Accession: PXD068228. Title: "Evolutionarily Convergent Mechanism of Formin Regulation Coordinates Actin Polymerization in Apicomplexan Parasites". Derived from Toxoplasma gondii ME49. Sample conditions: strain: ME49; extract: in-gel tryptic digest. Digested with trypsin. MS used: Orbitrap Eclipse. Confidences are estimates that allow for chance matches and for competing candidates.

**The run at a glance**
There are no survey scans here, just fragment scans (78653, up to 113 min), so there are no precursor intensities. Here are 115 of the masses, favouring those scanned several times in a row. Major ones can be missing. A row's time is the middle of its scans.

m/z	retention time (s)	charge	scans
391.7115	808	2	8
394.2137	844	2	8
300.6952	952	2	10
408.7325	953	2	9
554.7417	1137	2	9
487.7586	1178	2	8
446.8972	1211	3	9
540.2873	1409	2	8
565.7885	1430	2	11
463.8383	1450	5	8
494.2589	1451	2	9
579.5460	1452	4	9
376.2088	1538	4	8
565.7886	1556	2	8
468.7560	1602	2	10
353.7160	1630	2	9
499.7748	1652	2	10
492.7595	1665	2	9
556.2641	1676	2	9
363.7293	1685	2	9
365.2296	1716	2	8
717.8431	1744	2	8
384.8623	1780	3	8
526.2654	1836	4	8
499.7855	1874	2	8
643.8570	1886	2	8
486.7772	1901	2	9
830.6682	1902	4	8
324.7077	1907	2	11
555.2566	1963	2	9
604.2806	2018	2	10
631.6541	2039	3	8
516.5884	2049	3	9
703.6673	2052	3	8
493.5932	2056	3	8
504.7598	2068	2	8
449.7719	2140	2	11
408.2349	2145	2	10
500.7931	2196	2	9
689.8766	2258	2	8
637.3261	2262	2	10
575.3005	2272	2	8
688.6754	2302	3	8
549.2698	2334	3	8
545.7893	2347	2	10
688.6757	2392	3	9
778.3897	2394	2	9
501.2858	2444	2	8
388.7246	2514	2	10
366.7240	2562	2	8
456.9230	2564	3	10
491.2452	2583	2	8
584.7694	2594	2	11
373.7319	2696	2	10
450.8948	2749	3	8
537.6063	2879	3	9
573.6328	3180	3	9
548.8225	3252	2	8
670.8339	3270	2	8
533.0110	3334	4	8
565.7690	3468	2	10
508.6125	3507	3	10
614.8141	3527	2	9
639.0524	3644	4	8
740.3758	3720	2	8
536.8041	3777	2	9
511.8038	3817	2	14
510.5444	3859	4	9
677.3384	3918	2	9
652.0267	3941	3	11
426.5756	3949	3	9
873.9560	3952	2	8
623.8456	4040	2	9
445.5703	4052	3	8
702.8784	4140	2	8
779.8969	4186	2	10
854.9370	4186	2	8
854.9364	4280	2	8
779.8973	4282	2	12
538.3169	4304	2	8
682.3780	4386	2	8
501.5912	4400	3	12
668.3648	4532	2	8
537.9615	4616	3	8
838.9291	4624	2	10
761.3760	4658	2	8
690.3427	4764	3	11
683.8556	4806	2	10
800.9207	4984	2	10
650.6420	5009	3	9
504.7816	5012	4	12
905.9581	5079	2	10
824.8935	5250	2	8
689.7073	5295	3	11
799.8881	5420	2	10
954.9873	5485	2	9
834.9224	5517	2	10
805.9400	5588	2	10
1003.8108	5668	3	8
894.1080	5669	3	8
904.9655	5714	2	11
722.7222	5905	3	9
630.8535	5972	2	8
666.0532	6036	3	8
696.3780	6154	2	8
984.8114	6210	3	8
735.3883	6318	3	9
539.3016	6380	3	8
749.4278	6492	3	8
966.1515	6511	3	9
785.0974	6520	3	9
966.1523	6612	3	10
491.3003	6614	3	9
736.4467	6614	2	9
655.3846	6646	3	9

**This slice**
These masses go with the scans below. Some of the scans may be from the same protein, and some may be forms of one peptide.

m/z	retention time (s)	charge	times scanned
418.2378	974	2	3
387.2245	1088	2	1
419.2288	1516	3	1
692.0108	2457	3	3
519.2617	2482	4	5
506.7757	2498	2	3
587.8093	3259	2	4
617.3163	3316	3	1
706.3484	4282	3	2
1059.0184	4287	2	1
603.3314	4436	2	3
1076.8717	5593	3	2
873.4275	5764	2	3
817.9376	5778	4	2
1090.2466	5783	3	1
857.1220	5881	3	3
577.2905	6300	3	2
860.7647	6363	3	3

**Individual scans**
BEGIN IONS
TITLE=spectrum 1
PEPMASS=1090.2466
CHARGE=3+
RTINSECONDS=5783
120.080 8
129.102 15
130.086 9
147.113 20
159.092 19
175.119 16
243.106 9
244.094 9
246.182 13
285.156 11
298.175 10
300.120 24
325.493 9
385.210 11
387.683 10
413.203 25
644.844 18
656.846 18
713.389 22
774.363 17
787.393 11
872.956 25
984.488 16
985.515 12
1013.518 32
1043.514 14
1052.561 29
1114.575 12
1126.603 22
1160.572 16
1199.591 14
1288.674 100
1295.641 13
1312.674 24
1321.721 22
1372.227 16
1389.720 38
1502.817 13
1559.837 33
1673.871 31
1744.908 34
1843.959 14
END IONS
Shortlist:
1. IPSDITKEELWLVANGLTPTSEREETLVK: secure
Explained peaks:
- 129.102: y1-H2O
- 130.086: y1-NH3
- 147.113: y1
- 159.092: imm W
- 246.182: y2
- 285.156: VAN internal
- 298.175: b3
- 300.120: PSD internal
- 385.210: a4
- 413.203: b4
- 644.844: y11 2+
- 656.846: b11 2+
- 713.389: b12 2+
- 872.956: y16 2+
- 985.515: y8-H2O
- 1013.518: b9
- 1052.561: y28 3+
- 1126.603: b10
- 1288.674: y11
- 1295.641: b11-NH3
- 1312.674: b11
- 1321.721: y23 2+
- 1372.227: y24 2+
- 1389.720: y12
- 1502.817: y13
- 1559.837: y14
- 1673.871: y15
- 1744.908: y16
- 1843.959: y17

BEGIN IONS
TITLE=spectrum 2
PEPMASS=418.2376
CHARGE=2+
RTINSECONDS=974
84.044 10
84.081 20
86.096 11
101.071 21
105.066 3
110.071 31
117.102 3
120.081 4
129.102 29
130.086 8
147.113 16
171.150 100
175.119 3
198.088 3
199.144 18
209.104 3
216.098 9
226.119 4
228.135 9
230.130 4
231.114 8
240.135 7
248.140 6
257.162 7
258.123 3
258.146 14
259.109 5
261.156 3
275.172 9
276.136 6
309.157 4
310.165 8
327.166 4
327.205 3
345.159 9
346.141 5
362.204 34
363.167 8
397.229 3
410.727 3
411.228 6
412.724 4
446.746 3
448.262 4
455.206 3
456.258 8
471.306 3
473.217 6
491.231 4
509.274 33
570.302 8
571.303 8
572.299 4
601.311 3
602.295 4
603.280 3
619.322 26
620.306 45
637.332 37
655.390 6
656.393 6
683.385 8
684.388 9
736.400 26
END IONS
Shortlist:
1. VVQFSQK: secure
Explained peaks:
- 84.044: imm Q-NH3
- 84.081: imm K-NH3
- 101.071: imm Q
- 120.081: imm F
- 129.102: y1-H2O
- 130.086: y1-NH3
- 147.113: y1
- 171.150: a2
- 198.088: SQ-H2O internal
- 199.144: b2
- 216.098: SQ internal
- 228.135: VQ internal
- 248.140: QF-CO internal
- 257.162: y2-H2O
- 258.146: y2-NH3
- 275.172: y2
- 276.136: QF internal
- 310.165: y5-H2O 2+
- 327.205: b3
- 345.159: QFS-H2O internal
- 362.204: y3
- 363.167: QFS internal
- 456.258: b4-H2O
- 509.274: y4
- 619.322: y5-H2O
- 620.306: y5-NH3
- 637.332: y5
- 736.400: y6

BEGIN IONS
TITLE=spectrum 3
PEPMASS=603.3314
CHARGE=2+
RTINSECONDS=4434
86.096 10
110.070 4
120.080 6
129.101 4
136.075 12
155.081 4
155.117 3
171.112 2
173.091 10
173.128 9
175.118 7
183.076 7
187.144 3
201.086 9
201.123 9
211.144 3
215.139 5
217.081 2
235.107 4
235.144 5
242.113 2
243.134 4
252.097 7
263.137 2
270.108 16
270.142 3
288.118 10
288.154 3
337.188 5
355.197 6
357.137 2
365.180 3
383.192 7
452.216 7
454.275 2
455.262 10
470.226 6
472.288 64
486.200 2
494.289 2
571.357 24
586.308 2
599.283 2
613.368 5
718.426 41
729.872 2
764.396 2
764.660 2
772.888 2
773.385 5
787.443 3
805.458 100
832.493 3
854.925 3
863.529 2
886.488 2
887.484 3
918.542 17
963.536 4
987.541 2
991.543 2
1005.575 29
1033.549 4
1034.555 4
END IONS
Shortlist:
1. EASLSFVPLSR: secure
Explained peaks:
- 86.096: imm L/I
- 120.080: imm F
- 173.091: a2
- 173.128: SL-CO internal
- 175.118: y1
- 183.076: b2-H2O
- 201.086: b2
- 201.123: SL internal
- 211.144: PL internal
- 235.107: SF internal
- 270.108: b3-H2O
- 288.118: b3
- 288.154: SLS internal
- 383.192: b4-H2O
- 454.275: y4-H2O
- 455.262: y4-NH3
- 470.226: b5-H2O
- 472.288: y4
- 494.289: y9-H2O 2+
- 571.357: y5
- 718.426: y6
- 787.443: y7-H2O
- 805.458: y7
- 918.542: y8
- 1005.575: y9

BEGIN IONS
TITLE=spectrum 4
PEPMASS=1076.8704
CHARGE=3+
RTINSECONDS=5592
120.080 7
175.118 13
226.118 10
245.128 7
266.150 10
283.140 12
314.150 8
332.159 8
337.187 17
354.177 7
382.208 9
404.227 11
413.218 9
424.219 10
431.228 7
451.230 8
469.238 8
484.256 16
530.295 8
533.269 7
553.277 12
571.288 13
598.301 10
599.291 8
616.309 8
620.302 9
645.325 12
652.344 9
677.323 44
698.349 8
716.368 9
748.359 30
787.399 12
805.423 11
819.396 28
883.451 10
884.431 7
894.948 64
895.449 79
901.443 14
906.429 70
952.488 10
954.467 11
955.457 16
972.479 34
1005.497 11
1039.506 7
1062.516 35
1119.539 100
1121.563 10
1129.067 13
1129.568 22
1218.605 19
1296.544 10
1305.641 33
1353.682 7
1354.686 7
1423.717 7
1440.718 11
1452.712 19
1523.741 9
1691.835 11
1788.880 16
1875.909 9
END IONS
Shortlist:
1. NAPFSVVDAAPQGVSPPAAFSVGGVSAAGSETQR: secure
Explained peaks:
- 120.080: imm F
- 175.118: y1
- 226.118: PQ internal
- 245.128: PF internal
- 266.150: PPA internal
- 283.140: b3
- 314.150: PFS-H2O internal
- 332.159: PFS internal
- 337.187: PPAA internal
- 354.177: APQG internal
- 382.208: PQGV internal
- 404.227: y3
- 431.228: PFSV internal
- 469.238: PQGVS internal
- 484.256: PPAAF internal
- 530.295: PFSVV internal
- 533.269: y4
- 571.288: PPAAFS internal
- 598.301: b6-H2O
- 616.309: b6
- 620.302: y5
- 645.325: PFSVVD internal
- 677.323: y6
- 698.349: b7-NH3
- 748.359: y7
- 819.396: y8
- 894.948: y19 2+
- 895.449: y19 2+ isotope
- 901.443: b9
- 906.429: y9
- 954.467: b10-H2O
- 955.457: b10-NH3
- 972.479: b10
- 1005.497: y10
- 1062.516: y11
- 1119.539: y12
- 1129.067: y24 2+
- 1129.568: y24 2+ isotope
- 1218.605: y13
- 1305.641: y14
- 1353.682: b14
- 1354.686: b14 isotope
- 1440.718: b15
- 1452.712: y15
- 1523.741: y16
- 1691.835: y18
- 1788.880: y19
- 1875.909: y20

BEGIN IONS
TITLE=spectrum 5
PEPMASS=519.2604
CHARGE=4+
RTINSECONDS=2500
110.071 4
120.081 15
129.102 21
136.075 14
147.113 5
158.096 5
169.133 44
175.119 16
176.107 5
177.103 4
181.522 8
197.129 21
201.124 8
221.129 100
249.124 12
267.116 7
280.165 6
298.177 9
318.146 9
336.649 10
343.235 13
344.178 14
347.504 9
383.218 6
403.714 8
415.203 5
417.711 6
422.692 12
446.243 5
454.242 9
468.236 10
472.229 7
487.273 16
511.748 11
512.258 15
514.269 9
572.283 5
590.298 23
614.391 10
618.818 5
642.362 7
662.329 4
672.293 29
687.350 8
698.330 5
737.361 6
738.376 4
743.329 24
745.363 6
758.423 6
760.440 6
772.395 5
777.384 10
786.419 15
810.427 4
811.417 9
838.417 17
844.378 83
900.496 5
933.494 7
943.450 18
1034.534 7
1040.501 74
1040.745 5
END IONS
Shortlist:
1. TFGSKPGYPVPVTAC[+57.0215]EAHR: secure
Explained peaks:
- 110.071: imm H
- 120.081: imm F
- 136.075: imm Y
- 169.133: PV-CO internal
- 175.119: y1
- 197.129: PV internal
- 201.124: VT internal
- 221.129: a2
- 249.124: b2
- 280.165: PVT-H2O internal
- 298.177: PVT internal
- 318.146: PGY internal
- 336.649: y5 2+
- 347.504: y9 3+
- 383.218: y3
- 415.203: PGYP internal
- 422.692: y7 2+
- 446.243: KPGY internal
- 468.236: b9 2+
- 472.229: y8 2+
- 511.748: y9-H2O 2+
- 512.258: y4
- 514.269: PGYPV internal
- 590.298: y16 3+
- 618.818: y11 2+
- 672.293: y5
- 743.329: y6
- 777.384: y14 2+
- 838.417: b8
- 844.378: y7
- 943.450: y8
- 1034.534: b10
- 1040.501: y9

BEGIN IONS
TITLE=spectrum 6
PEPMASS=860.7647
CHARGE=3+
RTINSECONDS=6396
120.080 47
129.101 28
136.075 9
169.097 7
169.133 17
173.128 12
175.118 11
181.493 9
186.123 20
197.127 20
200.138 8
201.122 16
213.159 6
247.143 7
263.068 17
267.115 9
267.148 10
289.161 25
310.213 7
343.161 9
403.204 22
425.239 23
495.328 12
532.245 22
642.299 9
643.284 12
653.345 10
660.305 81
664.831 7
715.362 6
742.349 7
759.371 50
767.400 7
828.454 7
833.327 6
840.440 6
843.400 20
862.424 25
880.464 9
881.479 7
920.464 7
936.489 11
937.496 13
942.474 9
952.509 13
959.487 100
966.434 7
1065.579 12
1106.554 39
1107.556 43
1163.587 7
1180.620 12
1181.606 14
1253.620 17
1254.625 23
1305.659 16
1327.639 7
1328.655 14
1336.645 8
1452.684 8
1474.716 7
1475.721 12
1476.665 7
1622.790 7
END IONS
Shortlist:
1. GKPVIDLDNIDM[+15.9949]FFVTVQENNR: secure
Explained peaks:
- 120.080: imm F
- 169.097: b2-NH3
- 169.133: PV-CO internal
- 173.128: VT-CO internal
- 175.118: y1
- 186.123: b2
- 197.127: PV internal
- 201.122: VT internal
- 213.159: VI internal
- 247.143: FV internal
- 263.068: DM[+15.9949] internal
- 289.161: y2
- 310.213: PVI internal
- 343.161: LDN internal
- 403.204: y3
- 425.239: PVID internal
- 495.328: b5
- 532.245: y4
- 642.299: y5-H2O
- 643.284: y5-NH3
- 653.345: PVIDLD internal
- 660.305: y5
- 742.349: y6-NH3
- 759.371: y6
- 843.400: y7-NH3
- 952.509: b9
- 959.487: y8
- 1065.579: b10
- 1106.554: y9
- 1107.556: y9 isotope
- 1163.587: b11-NH3
- 1180.620: b11
- 1253.620: y10
- 1254.625: y10 isotope
- 1327.639: b12
- 1474.716: b13
- 1475.721: b13 isotope

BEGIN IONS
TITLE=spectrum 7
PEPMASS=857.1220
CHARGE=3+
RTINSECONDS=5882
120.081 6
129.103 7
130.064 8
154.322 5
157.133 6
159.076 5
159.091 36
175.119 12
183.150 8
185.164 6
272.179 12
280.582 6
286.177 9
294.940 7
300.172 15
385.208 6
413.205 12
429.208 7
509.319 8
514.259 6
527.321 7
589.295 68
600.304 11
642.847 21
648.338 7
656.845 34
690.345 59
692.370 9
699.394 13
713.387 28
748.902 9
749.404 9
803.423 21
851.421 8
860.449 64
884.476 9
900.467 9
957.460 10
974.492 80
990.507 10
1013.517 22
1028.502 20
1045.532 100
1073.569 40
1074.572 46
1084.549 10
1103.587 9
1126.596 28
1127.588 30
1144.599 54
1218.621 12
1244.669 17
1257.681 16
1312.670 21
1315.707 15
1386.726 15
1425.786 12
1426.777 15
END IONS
Relative to scan 1, the neutral mass is about 699.37 Da lighter. Shared peaks include scan 1's b4, b9, b10, b11, b11 2+ and b12 2+. Shifted by that mass: that scan's y11 to 589.295 (y5 here), y12 to 690.345 (y6 here), y14 to 860.449 (y8 here), y15 to 974.492 (y9 here), y16 to 1045.532 (y10 here).
Shortlist:
1. IPSDITKEELWLVANGLTPTSER: secure
Explained peaks:
- 159.091: imm W
- 175.119: y1
- 183.150: a2
- 272.179: LW-CO internal
- 300.172: LW internal
- 385.208: a4
- 413.205: b4
- 514.259: y10-H2O 2+
- 589.295: y5
- 648.338: b11-NH3 2+
- 656.845: b11 2+
- 690.345: y6
- 713.387: b12 2+
- 803.423: y7
- 860.449: y8
- 884.476: b8
- 957.460: y9-NH3
- 974.492: y9
- 1013.517: b9
- 1028.502: y10-NH3
- 1045.532: y10
- 1126.596: b10
- 1144.599: y11
- 1257.681: y12
- 1312.670: b11

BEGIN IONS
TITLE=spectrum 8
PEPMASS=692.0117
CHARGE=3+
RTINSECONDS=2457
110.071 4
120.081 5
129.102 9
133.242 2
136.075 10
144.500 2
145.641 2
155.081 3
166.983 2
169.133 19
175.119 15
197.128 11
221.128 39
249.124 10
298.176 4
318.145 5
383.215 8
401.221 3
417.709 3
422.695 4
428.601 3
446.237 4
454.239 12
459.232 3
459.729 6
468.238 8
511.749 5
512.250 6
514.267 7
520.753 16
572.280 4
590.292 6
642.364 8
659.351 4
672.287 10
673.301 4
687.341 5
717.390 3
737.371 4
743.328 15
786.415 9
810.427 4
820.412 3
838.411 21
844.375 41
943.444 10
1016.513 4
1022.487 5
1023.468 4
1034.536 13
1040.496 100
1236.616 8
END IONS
The same neutral mass as scan 5, at another charge. Shared peaks include that scan's y1, y3, y5, y6, y7, y7 2+, y8 and y9.
Shortlist:
1. TFGSKPGYPVPVTAC[+57.0215]EAHR: secure
Explained peaks:
- 110.071: imm H
- 120.081: imm F
- 136.075: imm Y
- 155.081: PG internal
- 169.133: PV-CO internal
- 175.119: y1
- 197.128: PV internal
- 221.128: a2
- 249.124: b2
- 298.176: PVT internal
- 318.145: PGY internal
- 383.215: y3
- 422.695: y7 2+
- 446.237: KPGY internal
- 459.232: b9-H2O 2+
- 468.238: b9 2+
- 511.749: y9-H2O 2+
- 512.250: y9-H2O 2+ isotope
- 514.267: PGYPV internal
- 520.753: y9 2+
- 672.287: y5
- 743.328: y6
- 838.411: b8
- 844.375: y7
- 943.444: y8
- 1016.513: b10-H2O
- 1022.487: y9-H2O
- 1023.468: y9-NH3
- 1034.536: b10
- 1040.496: y9
- 1236.616: y11

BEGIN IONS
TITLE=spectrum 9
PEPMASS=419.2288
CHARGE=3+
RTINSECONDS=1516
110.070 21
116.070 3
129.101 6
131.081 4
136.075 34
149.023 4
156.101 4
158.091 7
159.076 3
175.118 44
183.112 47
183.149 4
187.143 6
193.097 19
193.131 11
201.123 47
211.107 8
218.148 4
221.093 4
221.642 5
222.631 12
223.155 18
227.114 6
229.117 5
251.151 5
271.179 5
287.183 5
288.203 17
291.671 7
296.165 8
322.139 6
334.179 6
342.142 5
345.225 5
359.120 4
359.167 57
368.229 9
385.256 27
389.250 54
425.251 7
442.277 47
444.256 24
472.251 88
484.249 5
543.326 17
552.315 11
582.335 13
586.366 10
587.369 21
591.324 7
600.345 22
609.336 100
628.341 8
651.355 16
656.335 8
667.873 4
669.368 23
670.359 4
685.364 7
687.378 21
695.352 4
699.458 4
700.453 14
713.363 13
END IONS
Shortlist:
1. SRDLPSGTGPLR: secure
Explained peaks:
- 131.081: GT-CO internal
- 158.091: y1-NH3
- 159.076: GT internal
- 175.118: y1
- 193.131: y3 2+
- 201.123: DL-CO internal
- 221.642: y4 2+
- 227.114: b2-NH3
- 229.117: DL internal
- 271.179: y2-NH3
- 288.203: y2
- 291.671: y6-H2O 2+
- 342.142: b3-NH3
- 359.167: b3
- 368.229: y3-NH3
- 385.256: y3
- 425.251: y4-NH3
- 442.277: y4
- 444.256: a4
- 472.251: b4
- 543.326: y5
- 582.335: y6-H2O
- 600.345: y6
- 628.341: prec 2+
- 656.335: b6
- 669.368: y7-H2O
- 685.364: a7
- 687.378: y7
- 695.352: b7-H2O
- 713.363: b7

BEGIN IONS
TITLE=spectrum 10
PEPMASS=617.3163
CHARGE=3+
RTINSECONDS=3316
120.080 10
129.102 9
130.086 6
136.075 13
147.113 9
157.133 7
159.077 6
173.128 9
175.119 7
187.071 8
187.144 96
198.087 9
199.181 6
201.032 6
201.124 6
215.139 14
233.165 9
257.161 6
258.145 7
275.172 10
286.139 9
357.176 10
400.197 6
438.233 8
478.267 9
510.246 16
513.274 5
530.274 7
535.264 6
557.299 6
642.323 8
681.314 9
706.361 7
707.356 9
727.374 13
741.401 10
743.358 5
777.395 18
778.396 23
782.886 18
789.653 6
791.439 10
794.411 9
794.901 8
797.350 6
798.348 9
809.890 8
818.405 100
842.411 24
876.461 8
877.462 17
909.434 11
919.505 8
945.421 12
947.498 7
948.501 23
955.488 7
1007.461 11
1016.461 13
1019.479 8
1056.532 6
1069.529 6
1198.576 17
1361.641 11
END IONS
Shortlist:
1. TLAADRDVVDLNEYQK: secure
Explained peaks:
- 129.102: y1-H2O
- 130.086: y1-NH3
- 136.075: imm Y
- 147.113: y1
- 159.077: AD-CO internal
- 187.071: AD internal
- 187.144: a2
- 215.139: b2
- 257.161: y2-H2O
- 258.145: y2-NH3
- 275.172: y2
- 357.176: LNE internal
- 438.233: y3
- 681.314: y5
- 743.358: b7
- 782.886: y13 2+
- 794.411: y6
- 809.890: y14-NH3 2+
- 818.405: y14 2+
- 909.434: y7
- 1056.532: b10

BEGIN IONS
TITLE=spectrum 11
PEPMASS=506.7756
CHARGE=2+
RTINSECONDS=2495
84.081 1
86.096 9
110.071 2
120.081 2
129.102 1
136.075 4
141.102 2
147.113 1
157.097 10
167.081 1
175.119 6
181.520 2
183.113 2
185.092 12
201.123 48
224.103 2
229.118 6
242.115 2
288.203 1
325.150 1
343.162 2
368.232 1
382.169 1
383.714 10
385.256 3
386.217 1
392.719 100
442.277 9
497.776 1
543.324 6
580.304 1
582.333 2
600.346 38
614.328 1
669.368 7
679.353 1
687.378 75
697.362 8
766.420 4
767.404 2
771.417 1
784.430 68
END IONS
Against scan 9, this peptide measures about 243.13 Da lighter. Shared peaks include scan 9's y1, y2, y3, y4, y5, y6 and y7. Shifted by that mass: scan 9's b4 to 229.118 (b2 here).
Shortlist:
1. DLPSGTGPLR: secure
Explained peaks:
- 86.096: imm L/I
- 157.097: PS-CO internal
- 167.081: PS-H2O internal
- 175.119: y1
- 185.092: PS internal
- 201.123: a2
- 224.103: PSG-H2O internal
- 229.118: b2
- 242.115: PSG internal
- 288.203: y2
- 343.162: PSGT internal
- 368.232: y3-NH3
- 383.714: y8-H2O 2+
- 385.256: y3
- 392.719: y8 2+
- 442.277: y4
- 543.324: y5
- 582.333: y6-H2O
- 600.346: y6
- 669.368: y7-H2O
- 687.378: y7
- 766.420: y8-H2O
- 767.404: y8-NH3
- 784.430: y8

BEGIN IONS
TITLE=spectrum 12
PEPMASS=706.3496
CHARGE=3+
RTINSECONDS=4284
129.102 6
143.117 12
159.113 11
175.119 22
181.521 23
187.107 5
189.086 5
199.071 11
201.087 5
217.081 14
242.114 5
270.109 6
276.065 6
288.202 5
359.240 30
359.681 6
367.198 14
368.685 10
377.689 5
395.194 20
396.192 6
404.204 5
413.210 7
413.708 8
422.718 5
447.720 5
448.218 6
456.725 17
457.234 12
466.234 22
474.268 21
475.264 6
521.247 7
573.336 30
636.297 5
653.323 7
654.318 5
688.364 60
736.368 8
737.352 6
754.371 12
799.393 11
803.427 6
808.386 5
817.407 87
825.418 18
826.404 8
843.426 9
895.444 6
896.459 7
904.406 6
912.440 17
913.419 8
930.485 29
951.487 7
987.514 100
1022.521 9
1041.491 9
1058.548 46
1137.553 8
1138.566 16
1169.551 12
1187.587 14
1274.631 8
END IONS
Shortlist:
1. QPSVASTTASEAGLEDVDAIR: secure
Explained peaks:
- 159.113: SV-CO internal
- 175.119: y1
- 187.107: SV internal
- 189.086: ST internal
- 199.071: SE-H2O internal
- 201.087: EA internal
- 217.081: SE internal
- 288.202: y2
- 359.240: y3
- 395.194: b4-NH3
- 457.234: LEDV internal
- 466.234: b5-NH3
- 474.268: y4
- 573.336: y5
- 653.323: b7-H2O
- 654.318: b7-NH3
- 688.364: y6
- 754.371: b8-H2O
- 799.393: y7-H2O
- 817.407: y7
- 825.418: b9-H2O
- 826.404: b9-NH3
- 843.426: b9
- 912.440: b10-H2O
- 913.419: b10-NH3
- 930.485: y8
- 987.514: y9
- 1041.491: b11-H2O
- 1058.548: y10
- 1169.551: b13-H2O
- 1187.587: y11
- 1274.631: y12

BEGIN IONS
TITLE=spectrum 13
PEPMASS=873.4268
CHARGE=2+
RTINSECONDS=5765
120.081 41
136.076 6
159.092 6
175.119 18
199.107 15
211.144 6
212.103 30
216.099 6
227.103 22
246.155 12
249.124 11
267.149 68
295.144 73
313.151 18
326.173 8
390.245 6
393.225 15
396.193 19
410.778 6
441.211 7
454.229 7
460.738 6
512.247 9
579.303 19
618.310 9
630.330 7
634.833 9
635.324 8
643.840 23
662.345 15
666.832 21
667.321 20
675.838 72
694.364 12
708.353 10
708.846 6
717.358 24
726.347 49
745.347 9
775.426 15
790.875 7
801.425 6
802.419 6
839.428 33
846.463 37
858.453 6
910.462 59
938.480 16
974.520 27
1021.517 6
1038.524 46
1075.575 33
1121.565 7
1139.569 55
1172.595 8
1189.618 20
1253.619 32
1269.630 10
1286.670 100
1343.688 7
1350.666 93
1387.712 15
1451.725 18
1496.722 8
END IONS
Shortlist:
1. FFTPNTQAIM[+15.9949]WFAR: secure
Explained peaks:
- 120.081: imm F
- 159.092: imm W
- 175.119: y1
- 199.107: TP internal
- 212.103: PN internal
- 216.099: NT internal
- 246.155: y2
- 249.124: FT internal
- 267.149: a2
- 295.144: b2
- 313.151: TPN internal
- 393.225: y3
- 396.193: b3
- 441.211: PNTQ internal
- 512.247: PNTQA internal
- 579.303: y4
- 618.310: y10-H2O 2+
- 643.840: y11-CH4SO 2+
- 662.345: y5-CH4SO
- 666.832: y11-H2O 2+
- 667.321: y11-NH3 2+
- 675.838: y11 2+
- 717.358: y12-H2O 2+
- 726.347: y5
- 775.426: y6-CH4SO
- 839.428: y6
- 846.463: y7-CH4SO
- 910.462: y7
- 974.520: y8-CH4SO
- 1038.524: y8
- 1075.575: y9-CH4SO
- 1121.565: y9-H2O
- 1139.569: y9
- 1189.618: y10-CH4SO
- 1253.619: y10
- 1286.670: y11-CH4SO
- 1350.666: y11
- 1387.712: y12-CH4SO
- 1451.725: y12

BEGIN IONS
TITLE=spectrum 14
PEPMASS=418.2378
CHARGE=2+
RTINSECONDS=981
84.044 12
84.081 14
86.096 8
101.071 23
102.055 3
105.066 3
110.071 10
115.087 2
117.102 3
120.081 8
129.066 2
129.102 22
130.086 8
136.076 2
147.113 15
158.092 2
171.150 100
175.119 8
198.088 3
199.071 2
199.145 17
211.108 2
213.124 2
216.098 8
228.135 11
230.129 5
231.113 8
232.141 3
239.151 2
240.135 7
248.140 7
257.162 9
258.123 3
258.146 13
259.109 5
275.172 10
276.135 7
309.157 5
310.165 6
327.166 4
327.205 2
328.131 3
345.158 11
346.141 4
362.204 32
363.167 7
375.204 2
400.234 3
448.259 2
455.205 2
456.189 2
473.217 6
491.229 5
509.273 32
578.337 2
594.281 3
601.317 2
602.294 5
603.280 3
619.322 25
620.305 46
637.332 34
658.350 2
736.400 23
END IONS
Same precursor as scan 2 and at about the same time. Shared peaks include scan 2's b2, b3, y1, y2, y3, y4, y5 and y6.
Shortlist:
1. VVQFSQK: secure
Explained peaks:
- 84.044: imm Q-NH3
- 84.081: imm K-NH3
- 101.071: imm Q
- 120.081: imm F
- 129.102: y1-H2O
- 130.086: y1-NH3
- 147.113: y1
- 171.150: a2
- 198.088: SQ-H2O internal
- 199.145: b2
- 216.098: SQ internal
- 228.135: VQ internal
- 248.140: QF-CO internal
- 257.162: y2-H2O
- 258.146: y2-NH3
- 275.172: y2
- 276.135: QF internal
- 310.165: y5-H2O 2+
- 327.205: b3
- 345.158: QFS-H2O internal
- 362.204: y3
- 363.167: QFS internal
- 375.204: VQF internal
- 491.229: QFSQ internal
- 509.273: y4
- 619.322: y5-H2O
- 620.305: y5-NH3
- 637.332: y5
- 736.400: y6

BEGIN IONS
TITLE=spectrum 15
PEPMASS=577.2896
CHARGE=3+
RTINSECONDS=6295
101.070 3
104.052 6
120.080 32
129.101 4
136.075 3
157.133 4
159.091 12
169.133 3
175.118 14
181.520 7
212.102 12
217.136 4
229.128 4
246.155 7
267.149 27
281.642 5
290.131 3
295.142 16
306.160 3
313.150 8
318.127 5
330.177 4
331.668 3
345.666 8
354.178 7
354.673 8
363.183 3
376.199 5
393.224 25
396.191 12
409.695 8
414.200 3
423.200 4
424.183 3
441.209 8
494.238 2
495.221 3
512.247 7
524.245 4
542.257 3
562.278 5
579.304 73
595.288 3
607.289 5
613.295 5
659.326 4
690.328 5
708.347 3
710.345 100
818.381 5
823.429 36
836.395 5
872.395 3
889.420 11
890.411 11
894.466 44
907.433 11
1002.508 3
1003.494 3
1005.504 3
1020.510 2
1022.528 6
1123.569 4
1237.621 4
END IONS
Relative to scan 13, this peptide measures about 15.99 Da lighter. Recurring here: scan 13's b2, b3, y1, y2, y3 and y4. Shifted by that mass: that scan's y5 to 710.345, y6 to 823.429, y7 to 894.466, y8 to 1022.528, y9 to 1123.569.
Shortlist:
1. FFTPNTQAIMWFAR: secure
Explained peaks:
- 101.070: imm Q
- 104.052: imm M
- 120.080: imm F
- 159.091: imm W
- 175.118: y1
- 212.102: PN internal
- 229.128: y2-NH3
- 246.155: y2
- 267.149: a2
- 281.642: y4-NH3 2+
- 290.131: MW-CO internal
- 295.142: b2
- 313.150: TPN internal
- 318.127: MW internal
- 376.199: y3-NH3
- 393.224: y3
- 396.191: b3
- 414.200: TPNT internal
- 441.209: PNTQ internal
- 512.247: PNTQA internal
- 562.278: y4-NH3
- 579.304: y4
- 607.289: b5
- 659.326: y11-NH3 2+
- 690.328: b6-H2O
- 708.347: b6
- 710.345: y5
- 818.381: b7-H2O
- 823.429: y6
- 836.395: b7
- 889.420: b8-H2O
- 890.411: b8-NH3
- 894.466: y7
- 907.433: b8
- 1002.508: b9-H2O
- 1003.494: b9-NH3
- 1005.504: y8-NH3
- 1020.510: b9
- 1022.528: y8
- 1123.569: y9
- 1237.621: y10

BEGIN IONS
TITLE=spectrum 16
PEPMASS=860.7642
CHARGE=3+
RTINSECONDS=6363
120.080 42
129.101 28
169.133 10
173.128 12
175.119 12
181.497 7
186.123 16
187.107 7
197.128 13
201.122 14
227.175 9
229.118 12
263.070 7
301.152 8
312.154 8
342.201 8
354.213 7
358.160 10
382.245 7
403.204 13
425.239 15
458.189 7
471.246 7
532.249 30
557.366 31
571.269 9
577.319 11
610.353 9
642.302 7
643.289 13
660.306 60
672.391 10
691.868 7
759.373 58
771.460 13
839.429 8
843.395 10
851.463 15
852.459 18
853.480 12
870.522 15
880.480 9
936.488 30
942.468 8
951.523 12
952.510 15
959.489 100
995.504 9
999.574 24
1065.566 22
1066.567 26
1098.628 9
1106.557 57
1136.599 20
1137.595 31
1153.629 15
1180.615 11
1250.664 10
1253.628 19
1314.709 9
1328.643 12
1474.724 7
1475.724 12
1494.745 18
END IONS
Same precursor as scan 6. Shared peaks include scan 6's y1, y3, y4, y5, y6, y8, y9 and y10.
Shortlist:
1. GKPVIDLDNIDM[+15.9949]FFVTVQENNR: secure
Explained peaks:
- 120.080: imm F
- 169.133: PV-CO internal
- 173.128: VT-CO internal
- 175.119: y1
- 186.123: b2
- 197.128: PV internal
- 201.122: VT internal
- 229.118: ID internal
- 263.070: DM[+15.9949] internal
- 342.201: IDL internal
- 382.245: b4
- 403.204: y3
- 425.239: PVID internal
- 458.189: DLDN internal
- 471.246: y8-H2O 2+
- 532.249: y4
- 610.353: b6
- 660.306: y5
- 759.373: y6
- 839.429: prec-CH4SO 3+
- 843.395: y7-NH3
- 942.468: y8-NH3
- 952.510: b9
- 959.489: y8
- 1106.557: y9
- 1180.615: b11
- 1253.628: y10
- 1474.724: b13
- 1475.724: b13 isotope

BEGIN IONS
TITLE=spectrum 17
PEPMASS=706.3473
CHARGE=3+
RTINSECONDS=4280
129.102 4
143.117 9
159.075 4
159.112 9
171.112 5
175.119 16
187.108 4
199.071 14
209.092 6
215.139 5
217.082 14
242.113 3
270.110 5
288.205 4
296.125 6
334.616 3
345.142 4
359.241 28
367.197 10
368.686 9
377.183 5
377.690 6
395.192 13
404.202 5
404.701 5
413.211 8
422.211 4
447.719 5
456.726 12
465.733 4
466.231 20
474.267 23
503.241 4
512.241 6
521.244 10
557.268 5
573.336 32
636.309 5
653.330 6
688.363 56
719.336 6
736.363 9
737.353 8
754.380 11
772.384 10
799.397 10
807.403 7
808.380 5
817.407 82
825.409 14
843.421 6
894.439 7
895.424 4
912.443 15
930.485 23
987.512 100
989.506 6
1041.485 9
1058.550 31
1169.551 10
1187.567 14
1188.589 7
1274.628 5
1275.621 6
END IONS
The same precursor as scan 12 and at about the same time. Shared peaks include that scan's y4, y5, y6, y7, y8, y9, y10 and y12.
Shortlist:
1. QPSVASTTASEAGLEDVDAIR: secure
Explained peaks:
- 143.117: VA-CO internal
- 159.075: AS internal
- 159.112: SV-CO internal
- 171.112: VA internal
- 175.119: y1
- 187.108: SV internal
- 199.071: SE-H2O internal
- 209.092: b2-NH3
- 217.082: SE internal
- 288.205: y2
- 296.125: b3-NH3
- 345.142: SEAG internal
- 359.241: y3
- 395.192: b4-NH3
- 466.231: b5-NH3
- 474.267: y4
- 573.336: y5
- 653.330: b7-H2O
- 688.363: y6
- 754.380: b8-H2O
- 772.384: b8
- 799.397: y7-H2O
- 817.407: y7
- 825.409: b9-H2O
- 843.421: b9
- 894.439: y18-NH3 2+
- 912.443: b10-H2O
- 930.485: y8
- 987.512: y9
- 1041.485: b11-H2O
- 1058.550: y10
- 1169.551: b13-H2O
- 1274.628: y12
- 1275.621: y12 isotope

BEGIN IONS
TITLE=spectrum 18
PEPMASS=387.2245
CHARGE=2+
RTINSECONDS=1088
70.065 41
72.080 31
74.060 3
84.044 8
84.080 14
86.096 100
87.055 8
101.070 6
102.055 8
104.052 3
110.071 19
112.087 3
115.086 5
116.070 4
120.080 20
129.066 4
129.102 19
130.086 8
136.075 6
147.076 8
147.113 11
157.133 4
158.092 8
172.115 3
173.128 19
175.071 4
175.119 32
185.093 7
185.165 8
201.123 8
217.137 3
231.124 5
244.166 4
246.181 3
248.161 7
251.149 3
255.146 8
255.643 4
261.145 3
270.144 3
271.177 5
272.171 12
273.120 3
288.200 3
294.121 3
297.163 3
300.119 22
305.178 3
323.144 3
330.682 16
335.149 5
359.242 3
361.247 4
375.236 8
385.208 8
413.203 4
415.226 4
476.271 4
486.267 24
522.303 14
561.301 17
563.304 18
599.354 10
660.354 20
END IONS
Shortlist:
1. IPSDITK: secure
Explained peaks:
- 70.065: imm P
- 74.060: imm T
- 84.080: imm K-NH3
- 86.096: imm L/I
- 129.102: y1-H2O
- 130.086: y1-NH3
- 147.113: y1
- 248.161: y2
- 300.119: PSD internal
- 330.682: y6 2+
- 361.247: y3
- 385.208: a4
- 413.203: b4
- 476.271: y4
- 563.304: y5
- 660.354: y6

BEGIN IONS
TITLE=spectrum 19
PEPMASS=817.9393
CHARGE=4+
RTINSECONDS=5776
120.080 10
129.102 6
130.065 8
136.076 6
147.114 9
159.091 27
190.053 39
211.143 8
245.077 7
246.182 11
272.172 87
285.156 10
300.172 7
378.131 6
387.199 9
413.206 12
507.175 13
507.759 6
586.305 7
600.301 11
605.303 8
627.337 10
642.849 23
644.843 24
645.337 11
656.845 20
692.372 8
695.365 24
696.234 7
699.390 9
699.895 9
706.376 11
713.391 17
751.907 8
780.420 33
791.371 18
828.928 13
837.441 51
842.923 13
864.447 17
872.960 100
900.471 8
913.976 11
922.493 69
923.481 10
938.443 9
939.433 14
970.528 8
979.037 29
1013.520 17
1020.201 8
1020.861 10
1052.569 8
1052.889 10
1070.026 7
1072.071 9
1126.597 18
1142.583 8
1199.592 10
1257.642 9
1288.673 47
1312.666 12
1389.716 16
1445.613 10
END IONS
Same neutral mass as scan 1, in a different charge state and at about the same time. Recurring here: that scan's b12 2+, y1, y2, y11, y11 2+, y12, y16 2+ and y28 3+.
Shortlist:
1. IPSDITKEELWLVANGLTPTSEREETLVK: secure
Explained peaks:
- 129.102: y1-H2O
- 147.114: y1
- 159.091: imm W
- 211.143: b2
- 246.182: y2
- 285.156: VAN internal
- 300.172: LW internal
- 413.206: b4
- 627.337: b6
- 644.843: y11 2+
- 656.845: b11 2+
- 695.365: y12 2+
- 713.391: b12 2+
- 751.907: y13 2+
- 780.420: y14 2+
- 828.928: y15-NH3 2+
- 837.441: y15 2+
- 864.447: y16-NH3 2+
- 872.960: y16 2+
- 913.976: y17-NH3 2+
- 922.493: y17 2+
- 970.528: y18-NH3 2+
- 979.037: y18 2+
- 1013.520: b9
- 1020.201: y27 3+
- 1052.569: y28 3+
- 1072.071: y19 2+
- 1126.597: b10
- 1257.642: y22 2+
- 1288.673: y11
- 1312.666: b11
- 1389.716: y12

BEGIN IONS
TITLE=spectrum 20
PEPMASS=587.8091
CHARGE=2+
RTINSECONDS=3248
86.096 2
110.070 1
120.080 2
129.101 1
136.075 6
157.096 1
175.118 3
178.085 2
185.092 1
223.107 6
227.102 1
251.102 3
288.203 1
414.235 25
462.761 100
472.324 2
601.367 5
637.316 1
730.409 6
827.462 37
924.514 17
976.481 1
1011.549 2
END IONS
Shortlist:
1. YSPPEEAILR: secure
Explained peaks:
- 86.096: imm L/I
- 136.075: imm Y
- 157.096: SP-CO internal
- 175.118: y1
- 185.092: SP internal
- 223.107: a2
- 227.102: PE internal
- 251.102: b2
- 288.203: y2
- 414.235: y7 2+
- 462.761: y8 2+
- 472.324: y4
- 601.367: y5
- 637.316: PPEEAI internal
- 730.409: y6
- 827.462: y7
- 924.514: y8
- 1011.549: y9

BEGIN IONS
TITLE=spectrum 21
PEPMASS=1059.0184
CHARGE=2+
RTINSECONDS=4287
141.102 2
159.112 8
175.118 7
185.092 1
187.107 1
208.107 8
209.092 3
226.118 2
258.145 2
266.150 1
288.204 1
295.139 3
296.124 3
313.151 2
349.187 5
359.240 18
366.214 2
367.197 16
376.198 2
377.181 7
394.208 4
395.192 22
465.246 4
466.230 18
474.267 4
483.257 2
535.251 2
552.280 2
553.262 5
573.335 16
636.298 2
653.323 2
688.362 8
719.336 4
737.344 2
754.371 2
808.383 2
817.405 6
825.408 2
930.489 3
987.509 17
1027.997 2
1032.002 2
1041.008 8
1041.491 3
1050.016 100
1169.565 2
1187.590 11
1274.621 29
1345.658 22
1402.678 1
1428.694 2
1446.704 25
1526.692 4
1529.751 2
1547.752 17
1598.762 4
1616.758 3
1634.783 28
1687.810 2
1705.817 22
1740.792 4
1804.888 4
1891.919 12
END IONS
The same neutral mass as scan 17, in a different charge state and at about the same time. Shared peaks include that scan's y3, y4, y5, y6, y7, y8, y9 and y12.
Shortlist:
1. QPSVASTTASEAGLEDVDAIR: secure
Explained peaks:
- 159.112: SV-CO internal
- 175.118: y1
- 185.092: PS internal
- 187.107: SV internal
- 208.107: b2-H2O
- 209.092: b2-NH3
- 226.118: b2
- 258.145: SVA internal
- 288.204: y2
- 295.139: b3-H2O
- 296.124: b3-NH3
- 313.151: b3
- 359.240: y3
- 394.208: b4-H2O
- 395.192: b4-NH3
- 465.246: b5-H2O
- 466.230: b5-NH3
- 474.267: y4
- 483.257: b5
- 552.280: b6-H2O
- 553.262: b6-NH3
- 573.335: y5
- 653.323: b7-H2O
- 688.362: y6
- 754.371: b8-H2O
- 817.405: y7
- 825.408: b9-H2O
- 930.489: y8
- 987.509: y9
- 1041.491: b11-H2O
- 1050.016: prec-H2O 2+
- 1187.590: y11
- 1274.621: y12
- 1345.658: y13
- 1428.694: y14-H2O
- 1446.704: y14
- 1526.692: b16-H2O
- 1529.751: y15-H2O
- 1547.752: y15
- 1634.783: y16
- 1687.810: y17-H2O
- 1705.817: y17
- 1740.792: b18-H2O
- 1804.888: y18
- 1891.919: y19

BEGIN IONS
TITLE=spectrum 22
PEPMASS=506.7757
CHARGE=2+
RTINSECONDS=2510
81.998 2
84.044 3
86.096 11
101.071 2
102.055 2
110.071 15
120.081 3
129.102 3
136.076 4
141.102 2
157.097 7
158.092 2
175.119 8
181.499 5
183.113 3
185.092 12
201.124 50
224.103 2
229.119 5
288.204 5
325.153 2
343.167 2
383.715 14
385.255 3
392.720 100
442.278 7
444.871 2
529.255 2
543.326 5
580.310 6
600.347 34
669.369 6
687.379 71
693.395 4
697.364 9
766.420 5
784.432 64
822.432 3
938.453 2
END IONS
Same precursor as scan 11 and at about the same time. Shared peaks include that scan's y2, y3, y4, y5, y6, y7, y8 and y8 2+.
Shortlist:
1. DLPSGTGPLR: secure
Explained peaks:
- 86.096: imm L/I
- 157.097: PS-CO internal
- 158.092: y1-NH3
- 175.119: y1
- 185.092: PS internal
- 201.124: a2
- 229.119: b2
- 288.204: y2
- 383.715: y8-H2O 2+
- 385.255: y3
- 392.720: y8 2+
- 442.278: y4
- 543.326: y5
- 600.347: y6
- 669.369: y7-H2O
- 687.379: y7
- 766.420: y8-H2O
- 784.432: y8
Probable co-eluting peptide: HFGSATHLSHQELYELR (4+), giving y4 580.310, y5 693.395, y6 822.432, b9 938.453

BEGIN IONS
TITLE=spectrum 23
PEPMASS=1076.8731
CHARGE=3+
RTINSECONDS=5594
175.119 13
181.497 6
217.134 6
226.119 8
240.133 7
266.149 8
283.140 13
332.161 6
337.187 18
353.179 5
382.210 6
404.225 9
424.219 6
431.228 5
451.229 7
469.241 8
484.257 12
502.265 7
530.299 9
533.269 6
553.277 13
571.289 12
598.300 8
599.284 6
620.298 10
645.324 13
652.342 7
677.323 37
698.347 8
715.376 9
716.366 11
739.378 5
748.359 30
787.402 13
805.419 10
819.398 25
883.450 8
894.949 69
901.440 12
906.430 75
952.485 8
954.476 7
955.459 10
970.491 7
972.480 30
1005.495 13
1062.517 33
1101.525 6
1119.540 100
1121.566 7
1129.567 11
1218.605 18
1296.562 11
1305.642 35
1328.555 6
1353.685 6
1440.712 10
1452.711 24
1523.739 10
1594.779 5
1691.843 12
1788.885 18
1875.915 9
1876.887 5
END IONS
Same precursor as scan 4 and at about the same time. The peaks in common include that scan's y13, y14, y15, y16, y18, y19, y19 2+ and y20.
Shortlist:
1. NAPFSVVDAAPQGVSPPAAFSVGGVSAAGSETQR: secure
Explained peaks:
- 175.119: y1
- 226.119: PQ internal
- 240.133: AAP internal
- 266.149: PPA internal
- 283.140: b3
- 332.161: PFS internal
- 337.187: PPAA internal
- 353.179: SPPA internal
- 382.210: PQGV internal
- 404.225: y3
- 431.228: PFSV internal
- 469.241: PQGVS internal
- 484.257: PPAAF internal
- 530.299: PFSVV internal
- 533.269: y4
- 571.289: PPAAFS internal
- 598.300: b6-H2O
- 599.284: b6-NH3
- 620.298: y5
- 645.324: PFSVVD internal
- 677.323: y6
- 698.347: b7-NH3
- 715.376: b7
- 748.359: y7
- 819.398: y8
- 894.949: y19 2+
- 901.440: b9
- 906.430: y9
- 954.476: b10-H2O
- 955.459: b10-NH3
- 972.480: b10
- 1005.495: y10
- 1062.517: y11
- 1101.525: y12-H2O
- 1119.540: y12
- 1218.605: y13
- 1305.642: y14
- 1353.685: b14
- 1440.712: b15
- 1452.711: y15
- 1523.739: y16
- 1594.779: y17
- 1691.843: y18
- 1788.885: y19
- 1875.915: y20

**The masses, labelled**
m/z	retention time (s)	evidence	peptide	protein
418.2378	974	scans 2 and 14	VVQFSQK	Inositol polyphosphate-related phosphatase domain-containing protein (S8GNW3)
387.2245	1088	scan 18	IPSDITK	Inositol polyphosphate-related phosphatase domain-containing protein (S8GNW3)
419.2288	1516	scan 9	SRDLPSGTGPLR	Inositol polyphosphate-related phosphatase domain-containing protein (S8GNW3)
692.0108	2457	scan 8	TFGSKPGYPVPVTAC[+57.0215]EAHR	Inositol polyphosphate-related phosphatase domain-containing protein (S8GNW3)
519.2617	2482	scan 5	TFGSKPGYPVPVTAC[+57.0215]EAHR	Inositol polyphosphate-related phosphatase domain-containing protein (S8GNW3)
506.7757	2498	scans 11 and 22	DLPSGTGPLR	Inositol polyphosphate-related phosphatase domain-containing protein (S8GNW3)
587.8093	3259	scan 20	YSPPEEAILR	Inositol polyphosphate-related phosphatase domain-containing protein (S8GNW3)
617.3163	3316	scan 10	TLAADRDVVDLNEYQK	Inositol polyphosphate-related phosphatase domain-containing protein (S8GNW3)
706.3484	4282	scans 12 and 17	QPSVASTTASEAGLEDVDAIR	Inositol polyphosphate-related phosphatase domain-containing protein (S8GNW3)
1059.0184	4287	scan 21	QPSVASTTASEAGLEDVDAIR	Inositol polyphosphate-related phosphatase domain-containing protein (S8GNW3)
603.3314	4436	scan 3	EASLSFVPLSR	Inositol polyphosphate-related phosphatase domain-containing protein (S8GNW3)
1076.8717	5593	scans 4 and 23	NAPFSVVDAAPQGVSPPAAFSVGGVSAAGSETQR	Inositol polyphosphate-related phosphatase domain-containing protein (S8GNW3)
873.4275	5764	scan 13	FFTPNTQAIM[+15.9949]WFAR	Inositol polyphosphate-related phosphatase domain-containing protein (S8GNW3)
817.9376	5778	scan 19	IPSDITKEELWLVANGLTPTSEREETLVK	Inositol polyphosphate-related phosphatase domain-containing protein (S8GNW3)
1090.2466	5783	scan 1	IPSDITKEELWLVANGLTPTSEREETLVK	Inositol polyphosphate-related phosphatase domain-containing protein (S8GNW3)
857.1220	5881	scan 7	IPSDITKEELWLVANGLTPTSER	Inositol polyphosphate-related phosphatase domain-containing protein (S8GNW3)
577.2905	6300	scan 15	FFTPNTQAIMWFAR	Inositol polyphosphate-related phosphatase domain-containing protein (S8GNW3)
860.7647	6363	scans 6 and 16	GKPVIDLDNIDM[+15.9949]FFVTVQENNR	Inositol polyphosphate-related phosphatase domain-containing protein (S8GNW3)

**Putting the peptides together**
- Scans 1, 2, 3, 4, 5, 6, 7, 8, 9, 10, 11, 12, 13, 14, 15, 16, 17, 18, 19, 20, 21, 22 and 23: 14 peptides of Inositol polyphosphate-related phosphatase domain-containing protein (TGME49_202200, S8GNW3). These scans cover residues 105-154, 257-336, 379-385, 394-405, 436-467 and 504-517 of its 793 residues.